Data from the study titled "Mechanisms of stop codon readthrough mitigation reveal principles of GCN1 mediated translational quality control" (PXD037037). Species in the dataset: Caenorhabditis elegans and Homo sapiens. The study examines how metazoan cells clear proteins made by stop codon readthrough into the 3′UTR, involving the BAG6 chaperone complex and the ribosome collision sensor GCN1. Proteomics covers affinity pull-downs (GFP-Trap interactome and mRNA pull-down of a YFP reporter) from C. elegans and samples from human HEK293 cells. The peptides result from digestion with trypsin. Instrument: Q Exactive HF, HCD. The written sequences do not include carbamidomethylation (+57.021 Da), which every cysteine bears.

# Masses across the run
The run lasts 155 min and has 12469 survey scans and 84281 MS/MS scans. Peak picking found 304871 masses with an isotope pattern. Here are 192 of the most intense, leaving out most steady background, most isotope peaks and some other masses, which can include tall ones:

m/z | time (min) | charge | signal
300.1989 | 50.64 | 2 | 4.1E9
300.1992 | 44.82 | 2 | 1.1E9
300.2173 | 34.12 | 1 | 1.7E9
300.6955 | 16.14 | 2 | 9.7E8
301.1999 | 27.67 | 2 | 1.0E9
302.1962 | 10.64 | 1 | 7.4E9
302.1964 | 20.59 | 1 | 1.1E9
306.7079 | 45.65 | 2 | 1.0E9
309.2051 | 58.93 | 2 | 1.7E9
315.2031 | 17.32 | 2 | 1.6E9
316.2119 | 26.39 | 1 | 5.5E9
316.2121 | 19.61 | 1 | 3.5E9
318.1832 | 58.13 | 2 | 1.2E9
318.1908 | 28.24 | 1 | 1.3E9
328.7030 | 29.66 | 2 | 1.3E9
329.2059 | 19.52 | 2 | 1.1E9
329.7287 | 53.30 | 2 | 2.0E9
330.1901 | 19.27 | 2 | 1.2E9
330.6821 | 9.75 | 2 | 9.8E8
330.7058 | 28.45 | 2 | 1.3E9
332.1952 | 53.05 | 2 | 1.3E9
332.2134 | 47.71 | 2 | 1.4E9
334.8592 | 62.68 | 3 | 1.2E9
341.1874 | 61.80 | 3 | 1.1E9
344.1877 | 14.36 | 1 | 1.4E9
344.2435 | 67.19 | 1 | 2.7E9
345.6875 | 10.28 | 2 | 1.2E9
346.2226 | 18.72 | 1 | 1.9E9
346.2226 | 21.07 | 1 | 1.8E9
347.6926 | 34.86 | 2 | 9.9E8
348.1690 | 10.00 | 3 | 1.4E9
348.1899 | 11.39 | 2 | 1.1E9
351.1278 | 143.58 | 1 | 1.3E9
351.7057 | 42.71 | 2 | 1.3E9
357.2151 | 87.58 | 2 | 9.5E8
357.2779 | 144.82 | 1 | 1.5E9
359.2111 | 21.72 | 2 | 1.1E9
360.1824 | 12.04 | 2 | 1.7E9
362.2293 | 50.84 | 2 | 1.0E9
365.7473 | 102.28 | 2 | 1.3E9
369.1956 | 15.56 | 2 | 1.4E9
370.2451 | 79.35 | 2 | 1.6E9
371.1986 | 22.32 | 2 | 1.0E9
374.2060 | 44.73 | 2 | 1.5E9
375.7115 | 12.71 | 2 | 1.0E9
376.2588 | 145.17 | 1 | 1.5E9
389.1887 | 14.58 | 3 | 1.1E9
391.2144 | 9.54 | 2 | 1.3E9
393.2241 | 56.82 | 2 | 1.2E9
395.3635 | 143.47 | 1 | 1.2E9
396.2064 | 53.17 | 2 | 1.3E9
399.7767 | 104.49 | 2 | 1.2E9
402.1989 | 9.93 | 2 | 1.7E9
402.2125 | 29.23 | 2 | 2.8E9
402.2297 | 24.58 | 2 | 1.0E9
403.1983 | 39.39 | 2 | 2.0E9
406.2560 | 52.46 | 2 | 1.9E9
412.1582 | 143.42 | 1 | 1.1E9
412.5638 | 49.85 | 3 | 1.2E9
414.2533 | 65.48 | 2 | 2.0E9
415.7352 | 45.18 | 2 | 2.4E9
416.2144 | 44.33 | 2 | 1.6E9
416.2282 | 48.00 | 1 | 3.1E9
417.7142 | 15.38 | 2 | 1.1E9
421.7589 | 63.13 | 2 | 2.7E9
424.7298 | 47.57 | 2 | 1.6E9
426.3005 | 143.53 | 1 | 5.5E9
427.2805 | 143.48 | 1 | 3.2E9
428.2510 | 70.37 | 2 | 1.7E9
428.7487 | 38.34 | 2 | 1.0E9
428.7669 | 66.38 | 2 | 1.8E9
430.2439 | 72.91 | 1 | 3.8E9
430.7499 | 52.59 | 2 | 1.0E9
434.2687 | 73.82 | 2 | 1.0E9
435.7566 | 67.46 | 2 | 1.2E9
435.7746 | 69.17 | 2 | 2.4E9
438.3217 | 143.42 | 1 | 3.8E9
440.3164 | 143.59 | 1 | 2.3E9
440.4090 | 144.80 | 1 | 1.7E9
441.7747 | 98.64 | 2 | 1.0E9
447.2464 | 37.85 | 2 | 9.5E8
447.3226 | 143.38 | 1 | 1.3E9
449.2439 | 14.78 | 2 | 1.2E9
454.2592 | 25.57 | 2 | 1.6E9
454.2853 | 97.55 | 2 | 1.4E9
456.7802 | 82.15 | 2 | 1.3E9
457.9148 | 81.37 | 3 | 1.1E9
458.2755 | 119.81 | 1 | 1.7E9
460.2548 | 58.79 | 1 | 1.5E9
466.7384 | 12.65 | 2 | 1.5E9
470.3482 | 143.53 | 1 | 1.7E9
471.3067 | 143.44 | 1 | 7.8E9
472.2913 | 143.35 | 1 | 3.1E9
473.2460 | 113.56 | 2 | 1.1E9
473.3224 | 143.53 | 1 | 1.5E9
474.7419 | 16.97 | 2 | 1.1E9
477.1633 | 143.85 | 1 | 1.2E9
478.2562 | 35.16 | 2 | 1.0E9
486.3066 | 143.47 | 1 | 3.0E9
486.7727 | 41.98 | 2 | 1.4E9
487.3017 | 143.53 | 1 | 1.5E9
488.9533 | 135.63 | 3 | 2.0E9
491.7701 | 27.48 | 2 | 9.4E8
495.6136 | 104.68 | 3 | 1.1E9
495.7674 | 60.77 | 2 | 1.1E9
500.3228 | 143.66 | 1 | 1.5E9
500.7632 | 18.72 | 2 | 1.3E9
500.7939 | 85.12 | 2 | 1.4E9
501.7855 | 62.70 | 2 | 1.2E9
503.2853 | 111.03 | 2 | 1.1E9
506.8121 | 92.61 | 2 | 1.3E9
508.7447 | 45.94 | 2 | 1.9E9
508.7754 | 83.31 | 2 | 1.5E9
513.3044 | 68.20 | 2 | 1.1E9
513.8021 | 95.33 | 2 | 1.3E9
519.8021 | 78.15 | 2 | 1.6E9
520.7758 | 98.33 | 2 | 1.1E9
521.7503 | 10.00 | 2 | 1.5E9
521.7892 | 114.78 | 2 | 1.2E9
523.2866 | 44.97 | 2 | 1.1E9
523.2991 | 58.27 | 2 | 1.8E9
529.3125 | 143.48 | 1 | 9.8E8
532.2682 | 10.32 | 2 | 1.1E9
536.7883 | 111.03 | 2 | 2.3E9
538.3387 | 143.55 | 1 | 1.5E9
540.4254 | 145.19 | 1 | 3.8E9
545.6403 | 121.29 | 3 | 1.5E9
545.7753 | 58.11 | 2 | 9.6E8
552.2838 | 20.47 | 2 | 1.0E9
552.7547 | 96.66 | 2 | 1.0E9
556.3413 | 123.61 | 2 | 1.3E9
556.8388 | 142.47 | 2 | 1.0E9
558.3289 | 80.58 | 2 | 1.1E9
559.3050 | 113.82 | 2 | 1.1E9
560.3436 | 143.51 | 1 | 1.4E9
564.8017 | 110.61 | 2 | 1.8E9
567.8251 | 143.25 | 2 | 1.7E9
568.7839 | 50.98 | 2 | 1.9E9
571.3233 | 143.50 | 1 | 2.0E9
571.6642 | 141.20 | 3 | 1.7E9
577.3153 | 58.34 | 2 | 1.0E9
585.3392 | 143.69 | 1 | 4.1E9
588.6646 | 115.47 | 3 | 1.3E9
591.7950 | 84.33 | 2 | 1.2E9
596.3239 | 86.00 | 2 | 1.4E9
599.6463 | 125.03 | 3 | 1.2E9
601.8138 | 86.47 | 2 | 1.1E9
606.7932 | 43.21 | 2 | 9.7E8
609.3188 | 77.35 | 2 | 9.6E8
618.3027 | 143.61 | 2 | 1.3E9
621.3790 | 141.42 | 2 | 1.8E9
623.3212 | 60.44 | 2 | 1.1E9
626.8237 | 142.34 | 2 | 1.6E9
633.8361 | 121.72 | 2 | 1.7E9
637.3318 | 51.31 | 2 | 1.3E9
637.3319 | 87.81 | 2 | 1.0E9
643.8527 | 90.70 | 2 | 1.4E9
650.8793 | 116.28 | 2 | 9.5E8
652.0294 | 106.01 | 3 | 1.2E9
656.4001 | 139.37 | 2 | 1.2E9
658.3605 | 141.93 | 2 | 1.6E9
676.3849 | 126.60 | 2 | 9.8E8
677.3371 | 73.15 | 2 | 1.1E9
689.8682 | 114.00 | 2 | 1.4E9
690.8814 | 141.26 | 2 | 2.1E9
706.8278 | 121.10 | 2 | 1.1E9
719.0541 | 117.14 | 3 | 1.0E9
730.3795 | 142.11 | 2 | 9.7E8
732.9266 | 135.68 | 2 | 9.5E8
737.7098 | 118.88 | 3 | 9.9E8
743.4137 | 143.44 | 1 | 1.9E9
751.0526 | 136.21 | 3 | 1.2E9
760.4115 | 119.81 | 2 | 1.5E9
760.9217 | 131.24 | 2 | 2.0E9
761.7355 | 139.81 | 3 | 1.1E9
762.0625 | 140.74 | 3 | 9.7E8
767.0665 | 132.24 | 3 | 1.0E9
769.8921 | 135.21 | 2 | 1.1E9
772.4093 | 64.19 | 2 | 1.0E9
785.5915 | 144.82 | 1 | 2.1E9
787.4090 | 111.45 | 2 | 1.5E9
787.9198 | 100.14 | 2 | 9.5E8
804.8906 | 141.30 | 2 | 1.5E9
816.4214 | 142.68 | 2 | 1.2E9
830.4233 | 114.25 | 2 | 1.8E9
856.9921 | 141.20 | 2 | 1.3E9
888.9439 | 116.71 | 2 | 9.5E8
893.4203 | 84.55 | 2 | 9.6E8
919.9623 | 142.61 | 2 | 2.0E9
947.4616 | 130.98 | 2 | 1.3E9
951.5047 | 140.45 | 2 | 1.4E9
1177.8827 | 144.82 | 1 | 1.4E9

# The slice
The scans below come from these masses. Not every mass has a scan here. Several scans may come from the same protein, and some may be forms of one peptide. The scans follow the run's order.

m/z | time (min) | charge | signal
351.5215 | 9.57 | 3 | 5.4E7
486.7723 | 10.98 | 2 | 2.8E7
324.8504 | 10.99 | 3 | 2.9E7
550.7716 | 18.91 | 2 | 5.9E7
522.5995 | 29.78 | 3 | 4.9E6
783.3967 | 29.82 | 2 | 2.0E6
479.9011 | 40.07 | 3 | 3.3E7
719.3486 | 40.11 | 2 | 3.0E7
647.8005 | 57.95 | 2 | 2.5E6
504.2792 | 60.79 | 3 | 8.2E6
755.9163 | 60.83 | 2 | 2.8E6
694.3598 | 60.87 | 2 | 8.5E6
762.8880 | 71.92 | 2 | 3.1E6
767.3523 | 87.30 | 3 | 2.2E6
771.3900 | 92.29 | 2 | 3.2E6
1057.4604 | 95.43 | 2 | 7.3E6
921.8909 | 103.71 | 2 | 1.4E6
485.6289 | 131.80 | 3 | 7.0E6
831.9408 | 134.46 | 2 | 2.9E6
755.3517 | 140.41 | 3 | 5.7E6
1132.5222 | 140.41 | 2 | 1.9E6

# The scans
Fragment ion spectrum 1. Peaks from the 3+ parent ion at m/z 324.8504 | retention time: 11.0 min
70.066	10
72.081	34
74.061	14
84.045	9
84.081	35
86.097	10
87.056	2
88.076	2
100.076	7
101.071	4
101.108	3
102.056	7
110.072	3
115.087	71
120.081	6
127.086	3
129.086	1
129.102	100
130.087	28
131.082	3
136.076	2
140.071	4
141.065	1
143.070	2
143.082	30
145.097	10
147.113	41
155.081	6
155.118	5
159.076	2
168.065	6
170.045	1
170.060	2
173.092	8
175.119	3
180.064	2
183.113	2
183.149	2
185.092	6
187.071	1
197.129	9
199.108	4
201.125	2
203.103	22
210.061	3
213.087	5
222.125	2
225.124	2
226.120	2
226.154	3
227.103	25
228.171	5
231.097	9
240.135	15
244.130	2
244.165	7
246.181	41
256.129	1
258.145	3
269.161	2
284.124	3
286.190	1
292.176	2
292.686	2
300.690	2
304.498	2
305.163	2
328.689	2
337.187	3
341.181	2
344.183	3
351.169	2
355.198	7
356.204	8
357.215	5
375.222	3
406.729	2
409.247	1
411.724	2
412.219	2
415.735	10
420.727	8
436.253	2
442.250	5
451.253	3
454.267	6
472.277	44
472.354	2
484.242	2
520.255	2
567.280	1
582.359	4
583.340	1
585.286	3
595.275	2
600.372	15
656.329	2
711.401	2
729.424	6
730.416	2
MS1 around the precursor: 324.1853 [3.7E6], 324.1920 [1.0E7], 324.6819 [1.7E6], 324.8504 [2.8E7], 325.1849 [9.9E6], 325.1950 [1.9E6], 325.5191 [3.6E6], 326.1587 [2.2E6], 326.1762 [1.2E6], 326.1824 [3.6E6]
Candidate: AATEKPEVK (secure)
Peak annotations: 70.066 = immonium P; 72.081 = immonium V; 74.061 = y1²⁺; 84.045 = immonium E-H2O; 84.081 = immonium K-NH3; 101.108 = immonium K; 102.056 = immonium E; 115.087 = a2; 129.102 = y1-H2O; 130.087 = y1-NH3; 143.082 = b2; 145.097 = internal-AT-CO; 147.113 = y1; 155.081 = internal-AT-H2O; 173.092 = internal-AT; 199.108 = internal-PE-CO; 203.103 = internal-TE-CO; 213.087 = internal-TE-H2O; 226.120 = b3-H2O; 226.154 = internal-KP; 227.103 = internal-PE; 228.171 = y2-H2O; 231.097 = internal-TE; 240.135 = internal-EK-H2O; 244.130 = b3; 246.181 = y2; 258.145 = internal-EK; 292.176 = y5-NH3²⁺; 300.690 = y5²⁺; 337.187 = internal-EKP-H2O; 355.198 = internal-EKP; 356.204 = y6-H2O²⁺; 357.215 = y3-H2O; 375.222 = y3; 406.729 = y7-H2O²⁺; 415.735 = y7²⁺; 442.250 = y8-H2O²⁺; 451.253 = y8²⁺; 454.267 = y4-H2O; 472.277 = y4; 484.242 = b5-NH3; 582.359 = y5-H2O; 583.340 = y5-NH3; 600.372 = y5; 711.401 = y6-H2O

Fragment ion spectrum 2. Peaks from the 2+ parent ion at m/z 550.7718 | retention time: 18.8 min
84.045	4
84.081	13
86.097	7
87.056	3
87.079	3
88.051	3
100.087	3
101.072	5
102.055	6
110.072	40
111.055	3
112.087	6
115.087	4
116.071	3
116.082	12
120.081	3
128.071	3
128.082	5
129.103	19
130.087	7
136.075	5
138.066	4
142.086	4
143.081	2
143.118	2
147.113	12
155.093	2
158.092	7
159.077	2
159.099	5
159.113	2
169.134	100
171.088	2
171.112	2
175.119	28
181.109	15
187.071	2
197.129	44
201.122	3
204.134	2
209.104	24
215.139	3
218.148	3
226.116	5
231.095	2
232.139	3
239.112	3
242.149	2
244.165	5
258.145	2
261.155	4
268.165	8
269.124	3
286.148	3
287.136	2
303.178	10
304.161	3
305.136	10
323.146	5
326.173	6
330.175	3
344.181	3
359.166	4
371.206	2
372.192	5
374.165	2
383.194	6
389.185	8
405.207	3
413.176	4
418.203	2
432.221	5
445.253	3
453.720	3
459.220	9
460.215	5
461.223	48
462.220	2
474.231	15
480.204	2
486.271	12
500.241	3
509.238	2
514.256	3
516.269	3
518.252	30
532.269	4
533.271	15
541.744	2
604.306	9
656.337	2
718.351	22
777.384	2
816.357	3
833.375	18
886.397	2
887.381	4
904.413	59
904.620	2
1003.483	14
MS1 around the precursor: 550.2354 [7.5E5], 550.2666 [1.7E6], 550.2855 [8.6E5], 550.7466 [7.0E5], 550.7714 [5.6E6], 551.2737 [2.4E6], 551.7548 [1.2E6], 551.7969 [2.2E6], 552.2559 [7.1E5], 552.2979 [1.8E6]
Candidate: unidentified

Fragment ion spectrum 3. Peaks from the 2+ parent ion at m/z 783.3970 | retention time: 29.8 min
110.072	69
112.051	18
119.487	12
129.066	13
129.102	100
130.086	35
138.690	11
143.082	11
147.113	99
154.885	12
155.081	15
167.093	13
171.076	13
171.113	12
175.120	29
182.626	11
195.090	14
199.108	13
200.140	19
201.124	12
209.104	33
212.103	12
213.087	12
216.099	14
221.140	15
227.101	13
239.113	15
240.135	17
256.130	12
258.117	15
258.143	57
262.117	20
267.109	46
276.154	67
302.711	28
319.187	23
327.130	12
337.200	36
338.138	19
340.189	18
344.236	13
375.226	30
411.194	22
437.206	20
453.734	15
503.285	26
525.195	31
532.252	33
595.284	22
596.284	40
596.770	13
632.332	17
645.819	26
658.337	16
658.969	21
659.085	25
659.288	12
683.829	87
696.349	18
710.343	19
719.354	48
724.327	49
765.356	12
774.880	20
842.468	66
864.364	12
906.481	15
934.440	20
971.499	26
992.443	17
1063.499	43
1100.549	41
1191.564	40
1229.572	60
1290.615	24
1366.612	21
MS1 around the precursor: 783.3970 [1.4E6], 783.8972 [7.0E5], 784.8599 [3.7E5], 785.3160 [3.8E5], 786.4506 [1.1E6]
Candidate: KAHEEEPIEQVEK (secure)
Peak annotations: 110.072 = immonium H; 129.102 = y1-H2O; 130.086 = y1-NH3; 147.113 = y1; 199.108 = internal-EP-CO; 200.140 = b2; 209.104 = internal-AH; 227.101 = internal-EP; 239.113 = internal-HE-CO; 258.143 = y2-H2O; 267.109 = internal-HE; 276.154 = y2; 319.187 = b3-H2O; 337.200 = b3; 340.189 = internal-EPI; 375.226 = y3; 411.194 = b7²⁺; 503.285 = y4; 525.195 = internal-HEEE; 532.252 = b9²⁺; 595.284 = b5; 596.284 = b10²⁺; 632.332 = y5; 645.819 = b11²⁺; 683.829 = y11²⁺; 710.343 = b12²⁺; 719.354 = y12²⁺; 724.327 = b6; 774.880 = parent-NH3²⁺; 842.468 = y7; 971.499 = y8; 1063.499 = b9; 1100.549 = y9; 1191.564 = b10; 1229.572 = y10; 1290.615 = b11

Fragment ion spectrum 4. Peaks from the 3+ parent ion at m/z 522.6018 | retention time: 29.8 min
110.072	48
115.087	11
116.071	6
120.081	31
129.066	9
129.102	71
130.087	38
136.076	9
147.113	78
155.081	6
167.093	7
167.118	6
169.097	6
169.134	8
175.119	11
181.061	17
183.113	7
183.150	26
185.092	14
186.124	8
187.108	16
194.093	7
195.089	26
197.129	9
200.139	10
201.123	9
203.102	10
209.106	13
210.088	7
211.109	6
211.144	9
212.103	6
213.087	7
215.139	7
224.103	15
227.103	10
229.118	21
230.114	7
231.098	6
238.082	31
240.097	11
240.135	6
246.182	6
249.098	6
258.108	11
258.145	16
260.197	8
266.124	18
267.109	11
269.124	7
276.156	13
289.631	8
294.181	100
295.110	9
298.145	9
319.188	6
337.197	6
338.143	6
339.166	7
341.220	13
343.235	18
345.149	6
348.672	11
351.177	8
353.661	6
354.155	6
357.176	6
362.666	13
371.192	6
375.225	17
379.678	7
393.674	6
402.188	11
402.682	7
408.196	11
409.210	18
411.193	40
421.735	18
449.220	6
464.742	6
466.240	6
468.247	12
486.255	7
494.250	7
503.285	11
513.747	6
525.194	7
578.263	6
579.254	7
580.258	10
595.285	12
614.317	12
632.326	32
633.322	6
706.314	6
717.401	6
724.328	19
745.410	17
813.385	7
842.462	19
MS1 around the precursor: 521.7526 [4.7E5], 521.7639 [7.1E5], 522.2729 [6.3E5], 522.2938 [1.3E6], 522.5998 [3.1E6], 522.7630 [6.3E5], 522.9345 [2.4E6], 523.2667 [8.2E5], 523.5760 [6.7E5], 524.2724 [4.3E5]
The same neutral mass as scan 3, in a different charge state and at about the same time. Recurring here: scan 3's b6, b7²⁺, y1, y2, y3, y4, y5 and y7.
Candidate: KAHEEEPIEQVEK (secure)
Peak annotations: 110.072 = immonium H; 129.102 = y1-H2O; 130.087 = y1-NH3; 147.113 = y1; 183.113 = b2-NH3; 200.139 = b2; 258.145 = y2-H2O; 276.156 = y2; 289.631 = b5-NH3²⁺; 298.145 = b5²⁺; 319.188 = b3-H2O; 337.197 = b3; 338.143 = internal-AHE; 339.166 = internal-EQV-H2O; 353.661 = b6-H2O²⁺; 354.155 = b6-NH3²⁺; 357.176 = internal-EQV; 362.666 = b6²⁺; 371.192 = internal-IEQ; 375.225 = y3; 402.188 = b7-H2O²⁺; 402.682 = b7-NH3²⁺; 411.193 = b7²⁺; 421.735 = y7²⁺; 449.220 = b4-NH3; 466.240 = b4; 468.247 = internal-PIEQ; 486.255 = y8²⁺; 503.285 = y4; 525.194 = internal-HEEE; 578.263 = b5-NH3; 595.285 = b5; 614.317 = y5-H2O; 632.326 = y5; 706.314 = b6-H2O; 724.328 = b6; 745.410 = y6; 842.462 = y7

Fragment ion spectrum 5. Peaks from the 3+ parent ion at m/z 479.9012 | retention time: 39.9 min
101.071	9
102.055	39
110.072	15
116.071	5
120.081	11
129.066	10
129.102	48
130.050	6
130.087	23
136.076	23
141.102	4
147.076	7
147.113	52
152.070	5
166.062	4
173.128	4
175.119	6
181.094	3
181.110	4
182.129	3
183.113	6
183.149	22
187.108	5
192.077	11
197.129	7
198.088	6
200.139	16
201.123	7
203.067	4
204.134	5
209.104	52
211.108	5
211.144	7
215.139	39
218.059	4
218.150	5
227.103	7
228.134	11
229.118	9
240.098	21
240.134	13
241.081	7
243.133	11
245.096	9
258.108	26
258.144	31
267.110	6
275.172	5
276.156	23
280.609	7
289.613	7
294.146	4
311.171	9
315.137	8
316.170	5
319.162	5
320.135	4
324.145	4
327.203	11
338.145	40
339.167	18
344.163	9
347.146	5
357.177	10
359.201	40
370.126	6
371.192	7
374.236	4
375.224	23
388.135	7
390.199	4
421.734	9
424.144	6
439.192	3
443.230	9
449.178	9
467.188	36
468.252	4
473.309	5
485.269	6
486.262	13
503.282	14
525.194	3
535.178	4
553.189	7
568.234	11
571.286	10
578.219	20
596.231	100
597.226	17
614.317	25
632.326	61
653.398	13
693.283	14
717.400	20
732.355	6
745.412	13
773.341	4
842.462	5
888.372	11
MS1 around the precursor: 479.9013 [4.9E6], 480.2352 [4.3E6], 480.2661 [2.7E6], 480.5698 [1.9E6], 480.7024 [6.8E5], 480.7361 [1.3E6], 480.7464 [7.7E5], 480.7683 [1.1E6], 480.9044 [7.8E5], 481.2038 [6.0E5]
Against scan 3, the neutral mass is about 128.10 Da lighter. The peaks in common include that scan's y1, y2, y3, y4, y5 and y7. Shifted by that mass, divided by the ion's charge: scan 3's b3 to 209.104 (b2 here), b5 to 467.188 (b4 here), b6 to 596.231 (b5 here), b7²⁺ to 347.146 (b6²⁺ here).
Candidate: AHEEEPIEQVEK (secure)
Peak annotations: 101.071 = immonium Q; 102.055 = immonium E; 110.072 = immonium H; 129.102 = y1-H2O; 130.087 = y1-NH3; 147.113 = y1; 181.110 = a2; 183.149 = internal-PI-CO; 200.139 = internal-QV-CO; 201.123 = internal-VE-CO; 209.104 = b2; 211.108 = internal-VE-H2O; 211.144 = internal-PI; 215.139 = internal-IE-CO; 227.103 = internal-EP; 228.134 = internal-QV; 229.118 = internal-VE; 240.098 = internal-EQ-H2O; 243.133 = internal-IE; 258.108 = internal-EQ; 258.144 = y2-H2O; 267.110 = internal-HE; 276.156 = y2; 289.613 = b5-H2O²⁺; 320.135 = b3-H2O; 338.145 = b3; 339.167 = internal-EQV-H2O; 347.146 = b6²⁺; 357.177 = internal-EQV; 370.126 = internal-EEE-H2O; 371.192 = internal-IEQ; 375.224 = y3; 388.135 = internal-EEE; 421.734 = y7²⁺; 439.192 = a4; 449.178 = b4-H2O; 467.188 = b4; 485.269 = y4-H2O; 486.262 = y8²⁺; 503.282 = y4; 525.194 = internal-HEEE; 568.234 = a5; 578.219 = b5-H2O; 596.231 = b5; 614.317 = y5-H2O; 632.326 = y5; 693.283 = b6; 745.412 = y6; 842.462 = y7

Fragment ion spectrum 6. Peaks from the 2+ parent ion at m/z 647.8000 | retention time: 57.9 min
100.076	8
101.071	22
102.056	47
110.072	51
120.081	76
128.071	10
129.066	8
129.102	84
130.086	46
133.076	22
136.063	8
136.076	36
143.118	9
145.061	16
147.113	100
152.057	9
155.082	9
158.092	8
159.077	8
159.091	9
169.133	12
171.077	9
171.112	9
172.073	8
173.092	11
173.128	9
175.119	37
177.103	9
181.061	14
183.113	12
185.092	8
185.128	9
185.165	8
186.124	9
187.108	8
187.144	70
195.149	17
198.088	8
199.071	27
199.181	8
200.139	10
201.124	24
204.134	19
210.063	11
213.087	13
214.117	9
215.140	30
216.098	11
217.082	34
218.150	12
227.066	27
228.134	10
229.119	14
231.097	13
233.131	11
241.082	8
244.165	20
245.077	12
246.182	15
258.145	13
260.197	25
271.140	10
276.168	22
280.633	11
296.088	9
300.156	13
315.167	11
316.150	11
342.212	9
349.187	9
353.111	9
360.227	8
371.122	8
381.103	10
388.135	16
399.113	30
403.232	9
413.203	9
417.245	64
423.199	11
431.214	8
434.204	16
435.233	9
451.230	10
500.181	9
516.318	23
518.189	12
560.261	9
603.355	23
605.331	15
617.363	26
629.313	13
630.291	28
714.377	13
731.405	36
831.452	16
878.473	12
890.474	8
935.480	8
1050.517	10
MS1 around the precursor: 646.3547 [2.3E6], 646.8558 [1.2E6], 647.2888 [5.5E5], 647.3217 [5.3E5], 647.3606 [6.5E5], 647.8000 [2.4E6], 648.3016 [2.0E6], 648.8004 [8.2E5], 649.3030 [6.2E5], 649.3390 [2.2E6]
Candidate: EDDGFNTVGNVK (secure)
Peak annotations: 102.056 = a1; 120.081 = immonium F; 129.102 = y1-H2O; 130.086 = y1-NH3; 147.113 = y1; 217.082 = a2; 227.066 = b2-H2O; 245.077 = b2; 246.182 = y2; 258.145 = internal-TVG; 271.140 = internal-VGN; 315.167 = internal-NTV; 342.212 = y3-H2O; 360.227 = y3; 399.113 = b4-H2O; 417.245 = y4; 516.318 = y5; 617.363 = y6; 714.377 = y7-NH3; 731.405 = y7; 878.473 = y8; 1050.517 = y10

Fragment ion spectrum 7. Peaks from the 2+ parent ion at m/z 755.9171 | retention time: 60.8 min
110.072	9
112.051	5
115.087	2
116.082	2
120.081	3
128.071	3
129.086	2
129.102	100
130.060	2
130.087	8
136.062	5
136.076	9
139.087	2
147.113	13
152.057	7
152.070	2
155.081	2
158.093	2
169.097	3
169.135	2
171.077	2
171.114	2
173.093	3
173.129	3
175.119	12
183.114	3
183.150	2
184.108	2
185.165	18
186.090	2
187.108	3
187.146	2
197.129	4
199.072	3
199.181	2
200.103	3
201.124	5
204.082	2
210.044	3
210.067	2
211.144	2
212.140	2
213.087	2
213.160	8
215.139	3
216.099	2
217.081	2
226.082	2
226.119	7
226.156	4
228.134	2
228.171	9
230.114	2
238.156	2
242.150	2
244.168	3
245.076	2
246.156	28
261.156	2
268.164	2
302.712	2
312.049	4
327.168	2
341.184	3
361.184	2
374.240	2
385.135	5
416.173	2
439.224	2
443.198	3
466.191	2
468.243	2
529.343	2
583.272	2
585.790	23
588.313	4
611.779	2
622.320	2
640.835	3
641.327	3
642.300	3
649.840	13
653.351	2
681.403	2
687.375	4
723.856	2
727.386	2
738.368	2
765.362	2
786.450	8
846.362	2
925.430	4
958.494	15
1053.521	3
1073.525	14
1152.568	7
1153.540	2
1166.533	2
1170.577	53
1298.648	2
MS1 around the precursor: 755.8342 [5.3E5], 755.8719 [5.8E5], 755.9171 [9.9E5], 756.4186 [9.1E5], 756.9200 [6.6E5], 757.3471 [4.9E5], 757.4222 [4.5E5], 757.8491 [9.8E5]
Candidate: IVKPN(+0.98)GDVVVQDAR (secure)
Peak annotations: 158.093 = y1-NH3; 175.119 = y1; 185.165 = a2; 213.160 = b2; 246.156 = y2; 341.184 = internal-KPN(+0.98); 361.184 = y3; 385.135 = internal-PN(+0.98)GD; 583.272 = internal-PN(+0.98)GDVV; 585.790 = y11²⁺; 588.313 = y5; 640.835 = y12-H2O²⁺; 641.327 = y12-NH3²⁺; 649.840 = y12²⁺; 687.375 = y6; 786.450 = y7; 958.494 = y9; 1073.525 = y10; 1152.568 = y11-H2O; 1153.540 = y11-NH3; 1170.577 = y11

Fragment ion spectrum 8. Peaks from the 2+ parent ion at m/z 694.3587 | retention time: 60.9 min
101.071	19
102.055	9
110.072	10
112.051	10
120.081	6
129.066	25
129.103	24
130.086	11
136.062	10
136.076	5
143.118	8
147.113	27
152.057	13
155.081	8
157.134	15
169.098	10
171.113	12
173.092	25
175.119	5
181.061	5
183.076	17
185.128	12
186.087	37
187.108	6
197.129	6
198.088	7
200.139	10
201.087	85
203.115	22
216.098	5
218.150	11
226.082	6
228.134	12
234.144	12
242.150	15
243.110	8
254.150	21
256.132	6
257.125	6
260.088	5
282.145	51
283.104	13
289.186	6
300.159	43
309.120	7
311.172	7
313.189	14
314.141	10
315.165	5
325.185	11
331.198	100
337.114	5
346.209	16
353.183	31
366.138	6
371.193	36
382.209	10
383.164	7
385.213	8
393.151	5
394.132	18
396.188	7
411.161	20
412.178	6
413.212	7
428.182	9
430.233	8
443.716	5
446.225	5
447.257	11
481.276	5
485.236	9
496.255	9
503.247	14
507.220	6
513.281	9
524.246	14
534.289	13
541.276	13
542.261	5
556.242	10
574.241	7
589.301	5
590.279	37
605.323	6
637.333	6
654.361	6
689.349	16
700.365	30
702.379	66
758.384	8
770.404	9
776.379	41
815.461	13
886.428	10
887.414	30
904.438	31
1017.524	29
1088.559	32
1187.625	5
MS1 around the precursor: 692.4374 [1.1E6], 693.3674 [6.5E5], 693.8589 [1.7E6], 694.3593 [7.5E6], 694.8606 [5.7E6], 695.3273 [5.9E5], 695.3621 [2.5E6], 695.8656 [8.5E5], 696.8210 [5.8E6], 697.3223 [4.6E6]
Candidate: EAVAIQSVSGDPSK (secure)
Peak annotations: 101.071 = immonium Q; 102.055 = a1; 129.103 = y1-H2O; 130.086 = y1-NH3; 143.118 = internal-AV-CO; 147.113 = y1; 157.134 = internal-AI-CO; 169.098 = internal-SV-H2O; 171.113 = internal-AV; 173.092 = a2; 183.076 = b2-H2O; 185.128 = internal-AI; 187.108 = internal-SV; 198.088 = internal-QS-H2O; 201.087 = b2; 216.098 = internal-QS; 234.144 = y2; 242.150 = internal-IQ; 260.088 = internal-SGD; 282.145 = b3-H2O; 300.159 = b3; 313.189 = y3-H2O; 315.165 = internal-QSV; 331.198 = y3; 353.183 = b4-H2O; 371.193 = b4; 443.716 = y9-H2O²⁺; 446.225 = y4; 485.236 = y5-H2O; 503.247 = y5; 590.279 = y6; 689.349 = y7; 776.379 = y8; 886.428 = y9-H2O; 887.414 = y9-NH3; 904.438 = y9; 1017.524 = y10; 1088.559 = y11; 1187.625 = y12

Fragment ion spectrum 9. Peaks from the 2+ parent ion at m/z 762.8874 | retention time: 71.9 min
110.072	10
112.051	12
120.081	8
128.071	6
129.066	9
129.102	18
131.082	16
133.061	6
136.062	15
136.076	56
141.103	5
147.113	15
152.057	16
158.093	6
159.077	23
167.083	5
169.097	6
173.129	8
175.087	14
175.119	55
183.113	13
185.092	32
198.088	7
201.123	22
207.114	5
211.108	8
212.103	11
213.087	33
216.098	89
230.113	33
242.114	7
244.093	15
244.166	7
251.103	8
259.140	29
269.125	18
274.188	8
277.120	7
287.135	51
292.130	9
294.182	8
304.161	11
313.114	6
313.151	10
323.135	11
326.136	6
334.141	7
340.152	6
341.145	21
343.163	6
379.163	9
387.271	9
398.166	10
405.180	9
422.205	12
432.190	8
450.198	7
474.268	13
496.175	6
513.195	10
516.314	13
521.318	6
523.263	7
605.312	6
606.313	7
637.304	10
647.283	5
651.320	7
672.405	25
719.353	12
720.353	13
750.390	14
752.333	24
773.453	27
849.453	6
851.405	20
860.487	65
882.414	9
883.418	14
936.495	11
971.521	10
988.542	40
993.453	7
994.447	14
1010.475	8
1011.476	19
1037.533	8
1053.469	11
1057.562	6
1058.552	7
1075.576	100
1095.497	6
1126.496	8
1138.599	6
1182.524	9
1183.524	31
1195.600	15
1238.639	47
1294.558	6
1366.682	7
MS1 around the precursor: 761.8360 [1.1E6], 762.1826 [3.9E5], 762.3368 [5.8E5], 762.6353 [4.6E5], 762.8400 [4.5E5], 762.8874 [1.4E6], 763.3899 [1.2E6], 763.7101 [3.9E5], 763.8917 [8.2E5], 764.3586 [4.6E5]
Candidate: SAGAYSQSTGVEIVR (secure)
Peak annotations: 129.066 = internal-AG; 131.082 = a2; 136.076 = immonium Y; 158.093 = y1-NH3; 159.077 = b2; 175.119 = y1; 198.088 = b3-H2O; 216.098 = b3; 251.103 = internal-YS; 259.140 = a4; 269.125 = b4-H2O; 274.188 = y2; 287.135 = b4; 292.130 = internal-GAY; 379.163 = internal-YSQ; 387.271 = y3; 422.205 = a5; 432.190 = b5-H2O; 450.198 = b5; 516.314 = y4; 647.283 = b7-H2O; 672.405 = y6; 773.453 = y7; 860.487 = y8; 971.521 = y9-NH3; 988.542 = y9; 1057.562 = y10-H2O; 1058.552 = y10-NH3; 1075.576 = y10; 1238.639 = y11
Probable co-eluting peptide: VTQGTTSVVQSFNR/2 at m/z 762.40, with 201.123 = b2; 523.263 = y4; 651.320 = y5; 750.390 = y6; 936.495 = y8; 1037.533 = y9; 1195.600 = y11

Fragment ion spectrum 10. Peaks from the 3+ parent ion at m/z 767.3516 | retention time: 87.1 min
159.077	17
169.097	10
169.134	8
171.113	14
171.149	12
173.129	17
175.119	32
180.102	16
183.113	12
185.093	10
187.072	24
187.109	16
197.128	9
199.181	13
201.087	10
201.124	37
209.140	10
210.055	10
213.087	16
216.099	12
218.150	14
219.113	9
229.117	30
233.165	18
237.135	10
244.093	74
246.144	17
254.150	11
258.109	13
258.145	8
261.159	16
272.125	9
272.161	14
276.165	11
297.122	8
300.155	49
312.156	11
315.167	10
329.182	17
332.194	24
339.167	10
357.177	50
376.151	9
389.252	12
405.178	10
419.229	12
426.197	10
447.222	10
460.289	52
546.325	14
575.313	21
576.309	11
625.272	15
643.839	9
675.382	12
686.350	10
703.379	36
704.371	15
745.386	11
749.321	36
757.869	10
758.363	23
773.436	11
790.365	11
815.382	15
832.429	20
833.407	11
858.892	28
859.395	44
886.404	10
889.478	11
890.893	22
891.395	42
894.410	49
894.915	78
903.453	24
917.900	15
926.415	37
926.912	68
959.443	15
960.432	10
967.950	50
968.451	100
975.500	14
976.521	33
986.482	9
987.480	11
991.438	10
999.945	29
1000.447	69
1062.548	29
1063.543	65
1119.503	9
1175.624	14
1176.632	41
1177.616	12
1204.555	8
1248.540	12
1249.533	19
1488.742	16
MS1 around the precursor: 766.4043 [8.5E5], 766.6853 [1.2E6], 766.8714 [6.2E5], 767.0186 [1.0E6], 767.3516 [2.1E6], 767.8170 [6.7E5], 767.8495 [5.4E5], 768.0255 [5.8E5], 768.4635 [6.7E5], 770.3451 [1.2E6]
Candidate: ADIFASDRENEM(+15.99)AEQDALTR with an M+2 precursor (probable)
Peak annotations: 159.077 = a2; 175.119 = y1; 187.072 = b2; 272.161 = a3; 276.165 = y2; 300.155 = b3; 332.194 = internal-IFA; 389.252 = y3; 419.229 = a4; 447.222 = b4; 460.289 = y4; 575.313 = y5; 686.350 = y6-NH3; 703.379 = y6; 815.382 = y7-NH3; 832.429 = y7; 858.892 = y15-CH4SO²⁺; 859.395 = b8-NH3; 890.893 = y15²⁺; 891.395 = y15²⁺ iso1; 894.410 = y16-CH4SO²⁺; 894.915 = y16-CH4SO²⁺ iso1; 903.453 = y8; 917.900 = y16-NH3²⁺; 926.415 = y16²⁺; 926.912 = y16²⁺ iso1; 967.950 = y17-CH4SO²⁺; 968.451 = y17-CH4SO²⁺ iso1; 991.438 = y17-NH3²⁺; 999.945 = y17²⁺; 1000.447 = y17²⁺ iso1; 1119.503 = b10; 1248.540 = b11; 1249.533 = b11 iso1

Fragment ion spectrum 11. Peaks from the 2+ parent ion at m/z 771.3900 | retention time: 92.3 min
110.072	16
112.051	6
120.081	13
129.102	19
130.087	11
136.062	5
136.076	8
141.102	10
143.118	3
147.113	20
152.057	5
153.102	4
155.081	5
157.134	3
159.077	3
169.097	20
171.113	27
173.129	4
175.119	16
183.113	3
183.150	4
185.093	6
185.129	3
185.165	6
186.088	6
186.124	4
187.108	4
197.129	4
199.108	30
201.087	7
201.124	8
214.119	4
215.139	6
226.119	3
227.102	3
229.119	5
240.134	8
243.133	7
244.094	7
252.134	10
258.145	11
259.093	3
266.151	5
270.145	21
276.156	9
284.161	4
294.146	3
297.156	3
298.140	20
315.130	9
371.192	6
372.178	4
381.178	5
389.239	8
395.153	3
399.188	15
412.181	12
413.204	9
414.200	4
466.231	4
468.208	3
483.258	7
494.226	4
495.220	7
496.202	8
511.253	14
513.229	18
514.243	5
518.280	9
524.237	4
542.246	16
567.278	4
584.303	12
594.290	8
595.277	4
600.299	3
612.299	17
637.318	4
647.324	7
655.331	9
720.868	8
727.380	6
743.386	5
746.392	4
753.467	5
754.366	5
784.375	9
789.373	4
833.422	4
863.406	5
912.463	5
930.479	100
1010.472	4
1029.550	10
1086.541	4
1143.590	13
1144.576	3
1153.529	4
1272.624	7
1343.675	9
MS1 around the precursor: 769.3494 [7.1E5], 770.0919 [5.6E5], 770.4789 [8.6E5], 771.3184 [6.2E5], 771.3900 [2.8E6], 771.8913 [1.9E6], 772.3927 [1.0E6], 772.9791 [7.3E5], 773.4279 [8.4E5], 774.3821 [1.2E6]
Candidate: TPAENVPSVEELEK (secure)
Peak annotations: 129.102 = y1-H2O; 130.087 = y1-NH3; 141.102 = internal-PA-CO; 147.113 = y1; 169.097 = internal-PA; 171.113 = a2; 185.093 = internal-PS; 186.124 = internal-NV-CO; 187.108 = internal-SV; 197.129 = internal-VP; 199.108 = b2; 201.087 = internal-AE; 201.124 = internal-VE-CO; 214.119 = internal-NV; 215.139 = internal-EL-CO; 229.119 = internal-VE; 243.133 = internal-EL; 244.094 = internal-EN; 252.134 = b3-H2O; 258.145 = y2-H2O; 259.093 = internal-EE; 266.151 = internal-VPS-H2O; 270.145 = b3; 276.156 = y2; 284.161 = internal-VPS; 298.140 = internal-PAE; 315.130 = internal-AEN; 371.192 = a4; 372.178 = internal-EEL; 381.178 = b4-H2O; 389.239 = y3; 399.188 = b4; 412.181 = internal-PAEN; 413.204 = internal-PSVE; 414.200 = internal-AENV; 495.220 = b5-H2O; 496.202 = b5-NH3; 511.253 = internal-PAENV; 513.229 = b5; 518.280 = y4; 542.246 = internal-PSVEE; 584.303 = a6; 594.290 = b6-H2O; 595.277 = b6-NH3; 612.299 = b6; 647.324 = y5; 655.331 = internal-PSVEEL; 720.868 = y13²⁺; 746.392 = y6; 833.422 = y7; 912.463 = y8-H2O; 930.479 = y8; 1029.550 = y9; 1143.590 = y10; 1153.529 = b11; 1272.624 = y11; 1343.675 = y12

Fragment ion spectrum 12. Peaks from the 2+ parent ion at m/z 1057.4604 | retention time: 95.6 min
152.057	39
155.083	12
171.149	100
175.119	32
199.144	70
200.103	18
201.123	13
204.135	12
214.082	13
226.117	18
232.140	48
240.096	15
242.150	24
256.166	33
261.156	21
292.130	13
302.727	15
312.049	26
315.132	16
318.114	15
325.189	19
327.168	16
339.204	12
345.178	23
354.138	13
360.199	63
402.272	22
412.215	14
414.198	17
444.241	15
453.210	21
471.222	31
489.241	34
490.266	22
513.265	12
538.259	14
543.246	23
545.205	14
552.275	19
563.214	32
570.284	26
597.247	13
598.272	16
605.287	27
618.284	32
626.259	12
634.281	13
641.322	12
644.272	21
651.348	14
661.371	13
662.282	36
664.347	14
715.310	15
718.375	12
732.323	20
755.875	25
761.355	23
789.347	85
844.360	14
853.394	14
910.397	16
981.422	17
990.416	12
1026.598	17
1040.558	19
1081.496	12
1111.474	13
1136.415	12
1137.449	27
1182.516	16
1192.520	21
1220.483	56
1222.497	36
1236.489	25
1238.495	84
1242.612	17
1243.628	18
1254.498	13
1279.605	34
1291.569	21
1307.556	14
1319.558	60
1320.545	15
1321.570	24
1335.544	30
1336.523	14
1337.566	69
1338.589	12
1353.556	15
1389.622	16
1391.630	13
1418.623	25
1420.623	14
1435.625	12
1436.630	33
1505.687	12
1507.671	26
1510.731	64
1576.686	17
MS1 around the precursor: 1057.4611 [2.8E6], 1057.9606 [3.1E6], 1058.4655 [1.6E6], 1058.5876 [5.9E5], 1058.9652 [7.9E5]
Candidate: no reliable match

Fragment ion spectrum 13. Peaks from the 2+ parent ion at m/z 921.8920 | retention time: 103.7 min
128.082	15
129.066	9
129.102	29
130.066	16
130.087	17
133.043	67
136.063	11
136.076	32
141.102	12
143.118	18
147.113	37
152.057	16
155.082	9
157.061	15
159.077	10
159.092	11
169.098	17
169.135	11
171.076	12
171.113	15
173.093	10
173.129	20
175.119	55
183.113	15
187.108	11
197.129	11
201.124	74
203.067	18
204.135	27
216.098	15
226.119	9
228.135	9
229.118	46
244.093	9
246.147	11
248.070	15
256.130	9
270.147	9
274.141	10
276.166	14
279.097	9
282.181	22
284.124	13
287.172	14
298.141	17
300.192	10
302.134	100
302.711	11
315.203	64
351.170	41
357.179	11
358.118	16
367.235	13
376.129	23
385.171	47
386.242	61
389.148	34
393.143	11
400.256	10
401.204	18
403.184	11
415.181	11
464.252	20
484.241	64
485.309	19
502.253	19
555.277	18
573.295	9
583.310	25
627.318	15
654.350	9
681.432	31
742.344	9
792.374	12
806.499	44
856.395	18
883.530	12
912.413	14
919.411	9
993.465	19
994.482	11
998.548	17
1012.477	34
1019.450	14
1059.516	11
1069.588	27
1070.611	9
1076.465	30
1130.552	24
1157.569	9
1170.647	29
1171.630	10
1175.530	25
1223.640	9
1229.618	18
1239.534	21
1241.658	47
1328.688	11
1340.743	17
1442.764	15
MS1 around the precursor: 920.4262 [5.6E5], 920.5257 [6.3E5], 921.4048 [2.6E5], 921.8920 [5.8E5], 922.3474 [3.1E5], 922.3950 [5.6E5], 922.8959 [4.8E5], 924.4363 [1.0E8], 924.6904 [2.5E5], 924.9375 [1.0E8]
Candidate: DLCSQYGYNDYLM(+15.99)GK (secure)
Peak annotations: 129.102 = y1-H2O; 130.087 = y1-NH3; 133.043 = immonium C(cam); 136.076 = immonium Y; 147.113 = y1; 187.108 = y2-NH3; 201.124 = a2; 204.135 = y2; 229.118 = b2; 287.172 = y3-CH4SO; 351.170 = y3; 358.118 = internal-CSQ-H2O; 376.129 = internal-CSQ; 389.148 = b3; 393.143 = internal-YND; 400.256 = y4-CH4SO; 464.252 = y4; 627.318 = y5; 742.344 = y6; 856.395 = y7; 1012.477 = y9-CH4SO; 1019.450 = y8; 1076.465 = y9; 1175.530 = y10-CH4SO; 1239.534 = y10
Probable co-eluting peptide: IEGDVVVASAYSHELPR/2 at m/z 921.48, with 175.119 = y1; 415.181 = b4; 1059.516 = y9; 1130.552 = y10; 1328.688 = y12

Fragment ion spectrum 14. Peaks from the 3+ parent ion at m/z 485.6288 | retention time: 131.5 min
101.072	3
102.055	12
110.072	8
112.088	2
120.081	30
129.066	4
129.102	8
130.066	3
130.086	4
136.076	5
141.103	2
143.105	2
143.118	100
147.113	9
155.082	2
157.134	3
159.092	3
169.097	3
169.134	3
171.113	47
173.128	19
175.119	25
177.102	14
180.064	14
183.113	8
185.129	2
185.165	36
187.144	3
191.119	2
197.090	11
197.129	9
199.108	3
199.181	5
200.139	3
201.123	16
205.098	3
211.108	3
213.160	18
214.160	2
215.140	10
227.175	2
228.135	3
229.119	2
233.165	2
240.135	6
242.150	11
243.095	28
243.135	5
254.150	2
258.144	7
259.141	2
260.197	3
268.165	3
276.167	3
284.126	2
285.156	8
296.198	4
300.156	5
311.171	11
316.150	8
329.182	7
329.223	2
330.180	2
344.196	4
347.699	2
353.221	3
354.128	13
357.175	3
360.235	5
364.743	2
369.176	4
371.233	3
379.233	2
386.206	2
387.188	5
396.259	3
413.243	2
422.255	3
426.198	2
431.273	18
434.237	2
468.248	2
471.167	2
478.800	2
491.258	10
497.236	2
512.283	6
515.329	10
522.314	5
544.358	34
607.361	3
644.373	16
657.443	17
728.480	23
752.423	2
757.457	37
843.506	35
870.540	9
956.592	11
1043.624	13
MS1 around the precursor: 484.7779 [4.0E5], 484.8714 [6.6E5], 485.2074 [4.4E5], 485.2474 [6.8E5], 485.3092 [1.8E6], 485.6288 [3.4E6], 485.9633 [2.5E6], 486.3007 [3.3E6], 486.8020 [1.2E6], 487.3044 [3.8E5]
Candidate: KQELLADIQRLK (probable); or KQELLDAIQRLK (outside chance)
Two adjacent residues could be the other way round.
Peak annotations for the leading candidate: 101.072 = immonium Q; 102.055 = immonium E; 112.088 = immonium R-NH3; 120.081 = b2-H2O²⁺; 129.102 = y1-H2O; 130.086 = y1-NH3; 147.113 = y1; 200.139 = y3-NH3²⁺; 240.135 = b2-NH3; 260.197 = y2; 329.223 = y5²⁺; 369.176 = b3-NH3; 386.206 = b3; 422.255 = y7²⁺; 478.800 = y8²⁺; 544.358 = y4; 657.443 = y5; 843.506 = y7; 956.592 = y8

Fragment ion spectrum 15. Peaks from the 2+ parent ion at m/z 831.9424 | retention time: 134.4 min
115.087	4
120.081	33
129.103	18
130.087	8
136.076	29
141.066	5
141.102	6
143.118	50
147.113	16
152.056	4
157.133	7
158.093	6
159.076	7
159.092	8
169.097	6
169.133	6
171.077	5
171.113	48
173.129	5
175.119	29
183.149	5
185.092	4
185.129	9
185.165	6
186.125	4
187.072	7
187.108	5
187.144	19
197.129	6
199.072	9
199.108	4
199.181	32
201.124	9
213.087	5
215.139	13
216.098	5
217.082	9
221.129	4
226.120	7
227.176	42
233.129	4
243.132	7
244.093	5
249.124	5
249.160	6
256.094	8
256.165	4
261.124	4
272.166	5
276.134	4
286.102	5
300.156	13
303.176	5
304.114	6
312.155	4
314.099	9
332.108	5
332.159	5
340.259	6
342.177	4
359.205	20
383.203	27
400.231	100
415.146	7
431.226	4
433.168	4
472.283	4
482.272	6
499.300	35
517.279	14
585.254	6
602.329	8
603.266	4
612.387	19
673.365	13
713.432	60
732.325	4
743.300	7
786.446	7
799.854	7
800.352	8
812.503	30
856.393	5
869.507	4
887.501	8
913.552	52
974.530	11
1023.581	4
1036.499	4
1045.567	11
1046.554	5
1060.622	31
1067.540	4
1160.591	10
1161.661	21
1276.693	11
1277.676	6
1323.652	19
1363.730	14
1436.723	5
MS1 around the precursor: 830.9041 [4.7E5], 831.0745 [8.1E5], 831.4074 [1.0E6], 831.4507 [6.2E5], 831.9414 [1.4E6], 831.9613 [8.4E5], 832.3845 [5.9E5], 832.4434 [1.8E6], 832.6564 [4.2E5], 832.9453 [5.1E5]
Candidate: GLESDTFTVTIVPGAR (secure)
Peak annotations: 120.081 = immonium F; 143.118 = a2; 158.093 = y1-NH3; 169.133 = internal-VP-CO; 171.113 = b2; 173.129 = internal-TV-CO; 175.119 = y1; 187.144 = internal-TI-CO; 197.129 = internal-VP; 199.072 = internal-ES-H2O; 201.124 = internal-TV; 215.139 = internal-TI; 217.082 = internal-ES; 221.129 = internal-TF-CO; 226.120 = internal-PGA; 243.132 = internal-LE; 249.124 = internal-TF; 272.166 = a3; 286.102 = internal-SDT-H2O; 300.156 = b3; 303.176 = y3; 304.114 = internal-SDT; 314.099 = internal-ESD-H2O; 332.108 = internal-ESD; 383.203 = y4-NH3; 400.231 = y4; 482.272 = y5-NH3; 499.300 = y5; 585.254 = b6-H2O; 603.266 = b6; 612.387 = y6; 673.365 = y13-H2O²⁺; 713.432 = y7; 732.325 = b7-H2O; 812.503 = y8; 913.552 = y9; 1060.622 = y10; 1161.661 = y11; 1276.693 = y12; 1363.730 = y13

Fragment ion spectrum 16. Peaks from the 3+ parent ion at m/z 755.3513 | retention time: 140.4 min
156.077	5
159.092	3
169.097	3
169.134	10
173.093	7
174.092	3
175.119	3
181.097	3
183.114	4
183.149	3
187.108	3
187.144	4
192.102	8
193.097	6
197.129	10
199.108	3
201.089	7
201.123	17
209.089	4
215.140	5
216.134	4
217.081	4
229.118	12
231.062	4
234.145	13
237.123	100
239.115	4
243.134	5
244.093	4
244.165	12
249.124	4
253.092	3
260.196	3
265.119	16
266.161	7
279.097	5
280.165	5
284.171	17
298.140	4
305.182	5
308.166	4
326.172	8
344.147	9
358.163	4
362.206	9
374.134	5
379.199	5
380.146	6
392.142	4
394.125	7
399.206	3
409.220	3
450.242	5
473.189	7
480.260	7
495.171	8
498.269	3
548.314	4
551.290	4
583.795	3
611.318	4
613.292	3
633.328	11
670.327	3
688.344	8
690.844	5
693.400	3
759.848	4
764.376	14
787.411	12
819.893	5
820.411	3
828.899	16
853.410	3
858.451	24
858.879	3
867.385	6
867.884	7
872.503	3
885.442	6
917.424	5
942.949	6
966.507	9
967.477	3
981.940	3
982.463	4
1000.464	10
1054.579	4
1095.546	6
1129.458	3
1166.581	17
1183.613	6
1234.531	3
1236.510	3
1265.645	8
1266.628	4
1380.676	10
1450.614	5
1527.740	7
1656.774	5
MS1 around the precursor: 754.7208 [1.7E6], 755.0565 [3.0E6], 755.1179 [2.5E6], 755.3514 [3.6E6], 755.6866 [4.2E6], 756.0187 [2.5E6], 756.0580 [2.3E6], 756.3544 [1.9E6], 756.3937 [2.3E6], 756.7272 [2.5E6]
Candidate: TYDDIEFDVAEFRDSVGASK (secure)
Peak annotations: 169.097 = internal-SV-H2O; 173.093 = y4-NH3²⁺; 187.108 = internal-SV; 201.089 = internal-AE; 201.123 = internal-DI-CO; 215.140 = internal-IE-CO; 216.134 = y2-H2O; 229.118 = internal-DI; 231.062 = internal-DD; 234.145 = y2; 237.123 = a2; 243.134 = internal-IE; 265.119 = b2; 279.097 = internal-YD; 305.182 = y3; 344.147 = internal-DDI; 358.163 = internal-DIE; 362.206 = y4; 380.146 = b3; 394.125 = internal-YDD; 473.189 = internal-DDIE; 495.171 = b4; 548.314 = y6; 583.795 = y11²⁺; 633.328 = y12²⁺; 690.844 = y13²⁺; 764.376 = y14²⁺; 819.893 = y15-H2O²⁺; 828.899 = y15²⁺; 858.879 = b14²⁺; 885.442 = y16²⁺; 942.949 = y17²⁺; 966.507 = y9; 1000.464 = y18²⁺; 1095.546 = y10; 1166.581 = y11; 1265.645 = y12; 1380.676 = y13; 1527.740 = y14; 1656.774 = y15

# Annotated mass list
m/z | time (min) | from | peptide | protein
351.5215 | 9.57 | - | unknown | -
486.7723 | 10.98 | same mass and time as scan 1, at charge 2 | AATEKPEVK | nsun-1
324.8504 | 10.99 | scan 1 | AATEKPEVK | nsun-1
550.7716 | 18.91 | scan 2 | unknown | -
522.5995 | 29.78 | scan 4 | KAHEEEPIEQVEK | nsun-1
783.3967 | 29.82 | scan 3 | KAHEEEPIEQVEK | nsun-1
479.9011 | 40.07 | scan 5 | AHEEEPIEQVEK | nsun-1
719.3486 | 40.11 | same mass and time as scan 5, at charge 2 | AHEEEPIEQVEK | nsun-1
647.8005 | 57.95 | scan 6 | EDDGFNTVGNVK | nsun-1
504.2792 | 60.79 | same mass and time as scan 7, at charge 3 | IVKPN(+0.98)GDVVVQDAR | protein-disulfide reductase (Q21763)
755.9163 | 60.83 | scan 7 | IVKPN(+0.98)GDVVVQDAR | protein-disulfide reductase (Q21763)
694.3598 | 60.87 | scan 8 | EAVAIQSVSGDPSK | pes-9
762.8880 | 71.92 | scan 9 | SAGAYSQSTGVEIVR | C32F10.8
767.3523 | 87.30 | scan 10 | ADIFASDRENEM(+15.99)AEQDALTR with an M+2 precursor | cpd-1
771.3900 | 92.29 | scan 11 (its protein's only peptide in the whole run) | TPAENVPSVEELEK | R74.7 (rests on one peptide)
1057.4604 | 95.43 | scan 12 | unknown | -
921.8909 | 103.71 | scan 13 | DLCSQYGYNDYLM(+15.99)GK | nsun-1
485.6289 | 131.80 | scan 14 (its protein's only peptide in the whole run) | KQELLADIQRLK | CYTH1 (rests on one peptide)
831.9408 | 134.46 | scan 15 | GLESDTFTVTIVPGAR | cpd-1
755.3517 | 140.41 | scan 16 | TYDDIEFDVAEFRDSVGASK | pes-9
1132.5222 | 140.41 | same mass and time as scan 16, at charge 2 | TYDDIEFDVAEFRDSVGASK | pes-9

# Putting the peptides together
- Scans 1, 3, 4, 5, 6 and 13: 5 peptides of 26S rRNA (cytosine-C(5))-methyltransferase nsun-1 (nsun-1, Q9TYV5). These scans cover residues 15-23, 53-65, 193-207 and 616-627 of its 664 residues.
- Scans 8 and 16: 2 peptides of Peptidase M20 dimerisation domain-containing protein (pes-9, O18000). These scans cover residues 25-38 and 276-295 of its 473 residues.
- Scans 10 and 15: 2 peptides of Peptidase M14 carboxypeptidase A domain-containing protein (cpd-1, P91359). These scans cover residues 24-43 and 428-443 of its 1014 residues.